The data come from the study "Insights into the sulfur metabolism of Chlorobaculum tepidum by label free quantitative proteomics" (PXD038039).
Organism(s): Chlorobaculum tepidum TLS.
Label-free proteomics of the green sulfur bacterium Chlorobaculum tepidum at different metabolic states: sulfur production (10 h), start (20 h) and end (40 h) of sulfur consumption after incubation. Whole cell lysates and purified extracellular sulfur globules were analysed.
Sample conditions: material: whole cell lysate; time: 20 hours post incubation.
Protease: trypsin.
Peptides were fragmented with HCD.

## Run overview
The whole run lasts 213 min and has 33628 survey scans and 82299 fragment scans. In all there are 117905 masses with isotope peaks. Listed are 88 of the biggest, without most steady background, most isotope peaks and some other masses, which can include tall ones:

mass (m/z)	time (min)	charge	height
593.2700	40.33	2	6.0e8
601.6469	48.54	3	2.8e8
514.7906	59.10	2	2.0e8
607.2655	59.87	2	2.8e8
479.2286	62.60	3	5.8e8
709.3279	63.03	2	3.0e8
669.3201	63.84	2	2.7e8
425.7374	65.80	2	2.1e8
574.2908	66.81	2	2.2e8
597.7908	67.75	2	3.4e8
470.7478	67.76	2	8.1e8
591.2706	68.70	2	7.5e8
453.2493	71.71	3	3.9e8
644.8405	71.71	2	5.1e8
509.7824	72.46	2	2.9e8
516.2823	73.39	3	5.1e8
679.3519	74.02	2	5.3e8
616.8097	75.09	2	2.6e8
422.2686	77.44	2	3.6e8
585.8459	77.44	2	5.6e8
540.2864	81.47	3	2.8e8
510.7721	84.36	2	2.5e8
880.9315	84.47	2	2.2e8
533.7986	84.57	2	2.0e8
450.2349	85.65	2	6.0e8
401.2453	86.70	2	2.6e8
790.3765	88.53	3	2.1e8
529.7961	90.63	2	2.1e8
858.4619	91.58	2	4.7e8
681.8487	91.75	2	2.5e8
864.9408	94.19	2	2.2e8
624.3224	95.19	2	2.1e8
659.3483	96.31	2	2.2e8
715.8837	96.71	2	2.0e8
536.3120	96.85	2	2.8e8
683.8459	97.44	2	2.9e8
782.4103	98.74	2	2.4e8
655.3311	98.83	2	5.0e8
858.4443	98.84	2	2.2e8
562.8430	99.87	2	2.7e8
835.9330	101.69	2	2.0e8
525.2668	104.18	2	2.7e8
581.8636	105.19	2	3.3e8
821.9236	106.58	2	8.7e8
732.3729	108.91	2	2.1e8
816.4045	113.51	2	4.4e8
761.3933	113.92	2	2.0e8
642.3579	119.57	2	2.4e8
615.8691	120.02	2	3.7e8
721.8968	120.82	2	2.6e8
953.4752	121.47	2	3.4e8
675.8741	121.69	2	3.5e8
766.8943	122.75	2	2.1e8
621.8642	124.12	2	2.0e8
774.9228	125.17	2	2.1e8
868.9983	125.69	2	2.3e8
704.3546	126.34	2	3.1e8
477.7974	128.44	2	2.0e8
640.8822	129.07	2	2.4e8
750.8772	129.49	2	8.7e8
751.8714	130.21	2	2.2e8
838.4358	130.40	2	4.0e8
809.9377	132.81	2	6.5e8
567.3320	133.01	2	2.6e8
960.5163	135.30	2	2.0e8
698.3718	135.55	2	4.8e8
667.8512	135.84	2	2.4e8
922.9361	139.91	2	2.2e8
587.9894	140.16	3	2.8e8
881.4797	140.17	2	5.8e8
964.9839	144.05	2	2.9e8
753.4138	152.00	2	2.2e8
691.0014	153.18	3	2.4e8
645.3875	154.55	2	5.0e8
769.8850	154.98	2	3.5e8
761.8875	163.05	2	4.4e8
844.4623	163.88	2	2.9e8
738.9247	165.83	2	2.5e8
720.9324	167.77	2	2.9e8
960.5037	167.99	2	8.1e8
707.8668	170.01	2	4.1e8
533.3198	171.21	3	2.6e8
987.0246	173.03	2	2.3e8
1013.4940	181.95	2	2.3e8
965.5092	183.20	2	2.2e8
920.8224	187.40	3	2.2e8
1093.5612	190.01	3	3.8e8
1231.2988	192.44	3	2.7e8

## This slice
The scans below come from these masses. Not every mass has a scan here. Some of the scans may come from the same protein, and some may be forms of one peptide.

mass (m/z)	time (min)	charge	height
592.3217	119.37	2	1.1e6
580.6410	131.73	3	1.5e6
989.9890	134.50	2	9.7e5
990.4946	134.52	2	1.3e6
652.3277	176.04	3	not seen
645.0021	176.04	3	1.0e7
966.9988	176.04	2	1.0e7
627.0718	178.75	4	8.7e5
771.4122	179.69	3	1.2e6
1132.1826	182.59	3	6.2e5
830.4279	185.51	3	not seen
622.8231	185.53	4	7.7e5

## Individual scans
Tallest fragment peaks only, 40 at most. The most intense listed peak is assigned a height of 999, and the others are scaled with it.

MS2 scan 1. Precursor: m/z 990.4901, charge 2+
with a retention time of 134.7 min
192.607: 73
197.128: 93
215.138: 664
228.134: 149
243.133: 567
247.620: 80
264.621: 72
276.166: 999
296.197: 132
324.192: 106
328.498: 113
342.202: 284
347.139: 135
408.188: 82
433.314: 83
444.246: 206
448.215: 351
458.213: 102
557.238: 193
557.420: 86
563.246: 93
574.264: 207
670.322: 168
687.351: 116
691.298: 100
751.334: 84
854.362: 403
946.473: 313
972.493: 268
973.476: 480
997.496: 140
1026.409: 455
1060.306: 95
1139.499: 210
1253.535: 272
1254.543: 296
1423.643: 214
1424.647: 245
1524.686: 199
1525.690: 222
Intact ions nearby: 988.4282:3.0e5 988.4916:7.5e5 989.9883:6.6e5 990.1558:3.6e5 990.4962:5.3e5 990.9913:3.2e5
Sequence: EIVLTGINIGDYQDGDTR isolated at M+1 99%
Peak identities:
y2	276.17
a2	215.14
b2	243.13
y9	1026.41
y7	854.36
y4	448.22
y11 iso1	1254.54
b3	342.20
y11	1253.54
y13 iso1	1424.65
y14 iso1	1525.69
y13	1423.64
y10	1139.50
y14	1524.69
internal-IN	228.13
b3-18	324.19
y6	691.30
y5	563.25

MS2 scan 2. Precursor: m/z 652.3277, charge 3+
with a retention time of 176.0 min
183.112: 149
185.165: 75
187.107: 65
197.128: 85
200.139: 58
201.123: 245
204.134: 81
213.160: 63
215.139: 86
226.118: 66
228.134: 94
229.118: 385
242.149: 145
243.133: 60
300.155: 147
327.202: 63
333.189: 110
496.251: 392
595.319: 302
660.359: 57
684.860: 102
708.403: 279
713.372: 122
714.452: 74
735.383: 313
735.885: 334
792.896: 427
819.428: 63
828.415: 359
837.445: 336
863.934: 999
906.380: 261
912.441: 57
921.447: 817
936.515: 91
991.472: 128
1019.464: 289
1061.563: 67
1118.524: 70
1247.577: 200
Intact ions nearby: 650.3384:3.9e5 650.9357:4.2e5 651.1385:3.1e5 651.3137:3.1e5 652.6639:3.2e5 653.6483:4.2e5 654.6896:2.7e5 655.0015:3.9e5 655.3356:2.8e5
Sequence: IDAADTPAELVELVYASR plus a sodium ion in place of a proton (+21.982 Da), site not determined 90%
Peak identities:
y16(2+)	863.93
y17(2+)	921.45
y14(2+)	792.90
y4	496.25
b2	229.12
y15(2+)	828.42
y7	837.45
y13(2+) iso1	735.89
y13(2+)	735.38
y5	595.32
b10	1019.46
y6	708.40
b9	906.38
a2	201.12
b12	1247.58
b3	300.16
a10	991.47
y3	333.19
y12(2+)	684.86
y8	936.52
internal-EL-28	215.14
internal-LV-28	185.17
b11	1118.52
internal-LV	213.16
y7-18	819.43
internal-EL	243.13
y17-18(2+)	912.44

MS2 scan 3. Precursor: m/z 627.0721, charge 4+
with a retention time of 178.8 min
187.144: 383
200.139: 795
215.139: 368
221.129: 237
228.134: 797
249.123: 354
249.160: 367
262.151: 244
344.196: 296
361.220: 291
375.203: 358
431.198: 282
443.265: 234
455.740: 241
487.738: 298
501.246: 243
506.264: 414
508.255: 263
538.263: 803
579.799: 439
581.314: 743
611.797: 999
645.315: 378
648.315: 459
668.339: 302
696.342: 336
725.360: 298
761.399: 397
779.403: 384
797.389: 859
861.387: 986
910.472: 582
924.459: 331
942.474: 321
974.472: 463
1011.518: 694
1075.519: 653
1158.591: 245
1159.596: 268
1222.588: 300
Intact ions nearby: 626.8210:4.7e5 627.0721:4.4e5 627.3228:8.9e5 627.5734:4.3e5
Sequence: EFKNFLYLNLFTLTDHM[Oxidation]VSR isolated at M+1 99%
Peak identities:
y10(2+)	611.80
y7	861.39
y7-64	797.39
y9(2+)	538.26
internal-LN	228.13
internal-LN-28	200.14
y5-64	581.31
y9-64	1011.52
y9	1075.52
y8-64	910.47
y8	974.47
b5-18	648.32
y10-64(2+)	579.80
y9-64(2+)	506.26
b6-18	761.40
b6	779.40
internal-TL-28	187.14
y5	645.32
internal-TL	215.14
internal-NFL	375.20
a2	249.12
y6-64	696.34
b7-18	924.46
b7	942.47
y11(2+)	668.34
y10	1222.59
y12(2+)	725.36
y8(2+)	487.74
y3-17	344.20
y3	361.22
y7(2+)	431.20
y10-64 iso1	1159.60
y4	508.26
y10-64	1158.59
y2	262.15
b4-18	501.25
y8-64(2+)	455.74

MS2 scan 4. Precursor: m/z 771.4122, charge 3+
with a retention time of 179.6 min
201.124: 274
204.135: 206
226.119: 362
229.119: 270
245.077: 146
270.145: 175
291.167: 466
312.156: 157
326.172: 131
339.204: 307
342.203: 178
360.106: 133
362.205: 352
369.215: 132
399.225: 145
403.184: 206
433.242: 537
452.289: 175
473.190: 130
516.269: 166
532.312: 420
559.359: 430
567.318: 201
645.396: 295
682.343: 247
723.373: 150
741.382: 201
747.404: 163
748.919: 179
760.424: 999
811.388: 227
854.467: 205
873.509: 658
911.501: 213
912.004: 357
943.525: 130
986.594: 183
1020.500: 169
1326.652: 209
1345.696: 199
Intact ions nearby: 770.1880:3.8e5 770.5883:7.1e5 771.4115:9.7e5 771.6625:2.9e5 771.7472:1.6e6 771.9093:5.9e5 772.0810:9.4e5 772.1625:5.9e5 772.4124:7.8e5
Sequence: ISSVEPQLLDDELIDIVAASGK 99%
Peak identities:
y8	760.42
y9	873.51
y5	433.24
y3	291.17
y6	532.31
internal-PQ	226.12
y4	362.21
internal-PQL	339.20
y7	645.40
b2	201.12
internal-VE	229.12
internal-PQLLDD	682.34
b12	1326.65
internal-SSVE	403.18
y2	204.14
b8	854.47
internal-PQLLD	567.32
b7	741.38
y13	1345.70
y10	986.59
internal-LLD	342.20
b3-18	270.15
internal-PQLL	452.29
b5	516.27
b7-18	723.37
internal-DE	245.08
internal-DIVA	399.23
internal-DDE	360.11
b4-18	369.22
internal-VEP	326.17
internal-LDDE	473.19

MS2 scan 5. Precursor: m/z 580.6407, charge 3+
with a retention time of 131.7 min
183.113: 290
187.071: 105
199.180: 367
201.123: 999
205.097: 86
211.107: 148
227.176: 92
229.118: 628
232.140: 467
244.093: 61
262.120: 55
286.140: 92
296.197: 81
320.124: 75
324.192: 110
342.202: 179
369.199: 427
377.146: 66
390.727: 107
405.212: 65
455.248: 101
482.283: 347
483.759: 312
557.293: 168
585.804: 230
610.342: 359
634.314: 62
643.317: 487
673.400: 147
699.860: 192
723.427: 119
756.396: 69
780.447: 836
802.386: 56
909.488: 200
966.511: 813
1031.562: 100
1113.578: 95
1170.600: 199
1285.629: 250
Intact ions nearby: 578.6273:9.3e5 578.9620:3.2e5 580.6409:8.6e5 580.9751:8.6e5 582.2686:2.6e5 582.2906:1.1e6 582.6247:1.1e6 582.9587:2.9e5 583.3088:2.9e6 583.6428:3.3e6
Sequence: EVIIDGFGEGLQLHGR 99%
Peak identities:
a2	201.12
y7	780.45
y9	966.51
b2	229.12
y12(2+)	643.32
y2	232.14
y3	369.20
internal-II-28	199.18
y5	610.34
y4	482.28
y9(2+)	483.76
y12	1285.63
y11(2+)	585.80
y8	909.49
y11	1170.60
y13(2+)	699.86
b3	342.20
y10(2+)	557.29
b2-18	211.11
y6	723.43
b3-18	324.19
y7(2+)	390.73
internal-GE	187.07
y8(2+)	455.25
y10	1113.58
internal-IDG	286.14
internal-II	227.18
internal-GF	205.10
internal-DGF	320.12
y14(2+)	756.40
internal-DGFG	377.15
y12-18(2+)	634.31
internal-GEG	244.09
internal-GFG	262.12

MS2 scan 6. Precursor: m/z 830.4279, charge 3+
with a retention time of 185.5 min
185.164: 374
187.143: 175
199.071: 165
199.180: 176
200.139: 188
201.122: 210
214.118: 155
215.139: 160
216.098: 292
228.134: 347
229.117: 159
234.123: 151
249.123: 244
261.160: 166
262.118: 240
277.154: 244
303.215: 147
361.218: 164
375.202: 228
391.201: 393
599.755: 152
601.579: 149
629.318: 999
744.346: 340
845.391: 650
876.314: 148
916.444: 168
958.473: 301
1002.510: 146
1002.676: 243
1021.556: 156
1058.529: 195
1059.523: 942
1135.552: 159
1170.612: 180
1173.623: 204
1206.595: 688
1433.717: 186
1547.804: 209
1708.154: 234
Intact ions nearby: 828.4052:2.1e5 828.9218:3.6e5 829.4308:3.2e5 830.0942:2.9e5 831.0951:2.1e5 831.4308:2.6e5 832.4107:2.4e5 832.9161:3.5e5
Sequence: EFKNFLYLNLFTLTDHMVSR isolated at M+1 85%
Peak identities:
y5	629.32
y9	1059.52
y10	1206.60
y7	845.39
internal-LN	228.13
y6	744.35
y8	958.47
internal-LY	277.15
a2	249.12
internal-NF	262.12
internal-NFL	375.20
internal-LN-28	200.14
y12	1433.72
internal-TL-28	187.14
internal-FL	261.16
y3	361.22
internal-TL	215.14
internal-NF-28	234.12

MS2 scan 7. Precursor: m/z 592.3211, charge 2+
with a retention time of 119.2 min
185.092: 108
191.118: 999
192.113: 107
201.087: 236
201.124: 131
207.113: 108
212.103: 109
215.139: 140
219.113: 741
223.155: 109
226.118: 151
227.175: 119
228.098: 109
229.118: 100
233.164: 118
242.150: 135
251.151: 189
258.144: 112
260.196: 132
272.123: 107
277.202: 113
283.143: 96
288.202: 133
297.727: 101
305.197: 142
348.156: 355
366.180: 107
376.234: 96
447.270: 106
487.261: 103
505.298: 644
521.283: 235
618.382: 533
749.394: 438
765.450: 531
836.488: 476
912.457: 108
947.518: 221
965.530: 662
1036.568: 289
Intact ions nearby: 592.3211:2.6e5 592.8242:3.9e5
Sequence: FAEAFIGSTLK 99%
Peak identities:
a2	191.12
b2	219.11
y9	965.53
y5	505.30
y6	618.38
y7	765.45
y8	836.49
b3	348.16
y10	1036.57
internal-AE	201.09
y9-18	947.52
internal-TL	215.14
y2	260.20
internal-IGS	258.14
internal-AEA	272.12

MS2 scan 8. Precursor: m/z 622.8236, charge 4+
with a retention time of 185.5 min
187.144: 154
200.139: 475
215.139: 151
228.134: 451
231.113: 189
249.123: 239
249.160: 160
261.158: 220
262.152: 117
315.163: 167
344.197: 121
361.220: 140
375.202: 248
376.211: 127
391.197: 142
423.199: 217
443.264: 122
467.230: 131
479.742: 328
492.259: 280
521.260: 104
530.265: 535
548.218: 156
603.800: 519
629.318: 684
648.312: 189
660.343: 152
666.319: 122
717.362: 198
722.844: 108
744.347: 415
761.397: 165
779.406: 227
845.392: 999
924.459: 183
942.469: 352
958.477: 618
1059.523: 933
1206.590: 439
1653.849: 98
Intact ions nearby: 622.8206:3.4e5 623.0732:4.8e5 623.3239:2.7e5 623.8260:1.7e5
Sequence: EFKNFLYLNLFTLTDHMVSR 99%
Peak identities:
y7	845.39
y9	1059.52
y5	629.32
y8	958.48
y9(2+)	530.27
y10(2+)	603.80
internal-LN-28	200.14
internal-LN	228.13
y10	1206.59
y6	744.35
b7	942.47
y8(2+)	479.74
y4	492.26
internal-NFL	375.20
a2	249.12
b6	779.41
internal-FL	261.16
y7(2+)	423.20
y12(2+)	717.36
b5-18	648.31
b7-18	924.46
y5(2+)	315.16
b6-18	761.40
internal-TL-28	187.14
y11(2+)	660.34
internal-TL	215.14
internal-YLN	391.20
y3	361.22
b5	666.32
y2	262.15
y9-18(2+)	521.26

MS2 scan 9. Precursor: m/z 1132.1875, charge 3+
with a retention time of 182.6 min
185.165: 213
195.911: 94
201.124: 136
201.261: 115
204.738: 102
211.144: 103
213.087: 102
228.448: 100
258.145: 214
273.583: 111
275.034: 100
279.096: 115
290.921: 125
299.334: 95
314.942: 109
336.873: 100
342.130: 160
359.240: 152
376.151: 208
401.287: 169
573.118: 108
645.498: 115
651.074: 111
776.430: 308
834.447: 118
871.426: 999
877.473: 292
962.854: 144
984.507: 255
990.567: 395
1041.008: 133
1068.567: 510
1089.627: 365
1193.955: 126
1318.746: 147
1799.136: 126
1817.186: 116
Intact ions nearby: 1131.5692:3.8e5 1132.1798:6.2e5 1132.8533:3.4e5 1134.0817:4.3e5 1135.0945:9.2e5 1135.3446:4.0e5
Sequence: none found

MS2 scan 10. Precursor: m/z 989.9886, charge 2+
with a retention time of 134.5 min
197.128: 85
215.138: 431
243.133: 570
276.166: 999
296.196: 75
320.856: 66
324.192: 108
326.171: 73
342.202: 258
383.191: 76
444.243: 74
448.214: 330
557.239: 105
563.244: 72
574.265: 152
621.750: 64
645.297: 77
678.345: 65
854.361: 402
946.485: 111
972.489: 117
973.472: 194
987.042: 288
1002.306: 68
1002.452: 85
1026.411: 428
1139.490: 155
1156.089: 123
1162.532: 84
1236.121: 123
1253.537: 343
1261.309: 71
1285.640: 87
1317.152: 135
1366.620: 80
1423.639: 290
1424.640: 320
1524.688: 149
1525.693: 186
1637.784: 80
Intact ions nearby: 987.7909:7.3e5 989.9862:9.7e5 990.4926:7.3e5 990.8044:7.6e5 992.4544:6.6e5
Sequence: EIVLTGINIGDYQDGDTR 99%
Peak identities:
y2	276.17
b2	243.13
a2	215.14
y9	1026.41
y7	854.36
y11	1253.54
y4	448.21
y13 iso1	1424.64
y13	1423.64
b3	342.20
y14 iso1	1525.69
y10	1139.49
y14	1524.69
b3-18	324.19
y12	1366.62
y15	1637.78
y5	563.24

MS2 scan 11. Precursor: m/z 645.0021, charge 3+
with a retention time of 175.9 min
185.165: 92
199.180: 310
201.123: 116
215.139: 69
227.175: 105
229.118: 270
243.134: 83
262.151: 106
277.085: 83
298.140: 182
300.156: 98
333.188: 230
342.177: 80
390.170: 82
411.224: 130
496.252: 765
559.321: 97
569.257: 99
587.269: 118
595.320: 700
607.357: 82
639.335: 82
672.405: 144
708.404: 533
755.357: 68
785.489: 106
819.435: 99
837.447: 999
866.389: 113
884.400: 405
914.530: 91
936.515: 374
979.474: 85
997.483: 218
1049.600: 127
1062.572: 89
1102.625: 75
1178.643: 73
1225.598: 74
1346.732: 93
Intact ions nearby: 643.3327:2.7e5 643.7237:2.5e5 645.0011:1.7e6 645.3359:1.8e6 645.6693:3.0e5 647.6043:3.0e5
Against scan 2, the neutral mass is about 21.98 Da lighter. Recurring here: that scan's b2, b3, y3, y4, y5, y6, y7 and y8. Moved by the same mass: that scan's b9 to 884.40, b10 to 997.48, b12 to 1225.60.
Sequence: IDAADTPAELVELVYASR 99%
Peak identities:
y7	837.45
y4	496.25
y5	595.32
y6	708.40
b9	884.40
y8	936.52
b2	229.12
y3	333.19
b10	997.48
internal-PAE	298.14
internal-PAEL	411.22
y9	1049.60
b6	587.27
a2	201.12
b9-18	866.39
y2	262.15
y7-18	819.44
b6-18	569.26
b3	300.16
y12	1346.73
b10-18	979.47
internal-EL	243.13
internal-PAELVE	639.34
b12	1225.60
y10	1178.64
internal-EL-28	215.14
b8	755.36

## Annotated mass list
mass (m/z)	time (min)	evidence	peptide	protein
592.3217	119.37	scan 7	FAEAFIGSTLK	MiaB-like tRNA modifying enzyme (Q4W554)
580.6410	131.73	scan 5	EVIIDGFGEGLQLHGR	MiaB-like tRNA modifying enzyme (Q4W554)
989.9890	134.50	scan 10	EIVLTGINIGDYQDGDTR	MiaB-like tRNA modifying enzyme (Q4W554)
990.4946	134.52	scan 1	EIVLTGINIGDYQDGDTR isolated at M+1	MiaB-like tRNA modifying enzyme (Q4W554)
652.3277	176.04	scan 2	IDAADTPAELVELVYASR plus a sodium ion in place of a proton (+21.982 Da), site not determined	Oxidoreductase, short-chain dehydrogenase/reductase family (Q8KBL2)
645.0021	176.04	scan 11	IDAADTPAELVELVYASR	Oxidoreductase, short-chain dehydrogenase/reductase family (Q8KBL2)
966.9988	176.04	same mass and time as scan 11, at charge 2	IDAADTPAELVELVYASR	Oxidoreductase, short-chain dehydrogenase/reductase family (Q8KBL2)
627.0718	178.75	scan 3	EFKNFLYLNLFTLTDHM[Oxidation]VSR isolated at M+1	Oxidoreductase, short-chain dehydrogenase/reductase family (Q8KBL2)
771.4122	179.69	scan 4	ISSVEPQLLDDELIDIVAASGK	MiaB-like tRNA modifying enzyme (Q4W554)
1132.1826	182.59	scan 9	unassigned	-
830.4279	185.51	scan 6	EFKNFLYLNLFTLTDHMVSR isolated at M+1	Oxidoreductase, short-chain dehydrogenase/reductase family (Q8KBL2)
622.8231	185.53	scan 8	EFKNFLYLNLFTLTDHMVSR	Oxidoreductase, short-chain dehydrogenase/reductase family (Q8KBL2)

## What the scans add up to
- Scans 1, 4, 5, 7 and 10: 4 peptides of MiaB-like tRNA modifying enzyme (CT0291.1, Q4W554). These scans cover residues 197-214, 232-253, 377-387 and 428-443 of its 446 residues.
- Scans 2, 3, 6, 8 and 11: 2 peptides of Oxidoreductase, short-chain dehydrogenase/reductase family (CT1774, Q8KBL2). These scans cover residues 6-23 and 106-125 of its 694 residues.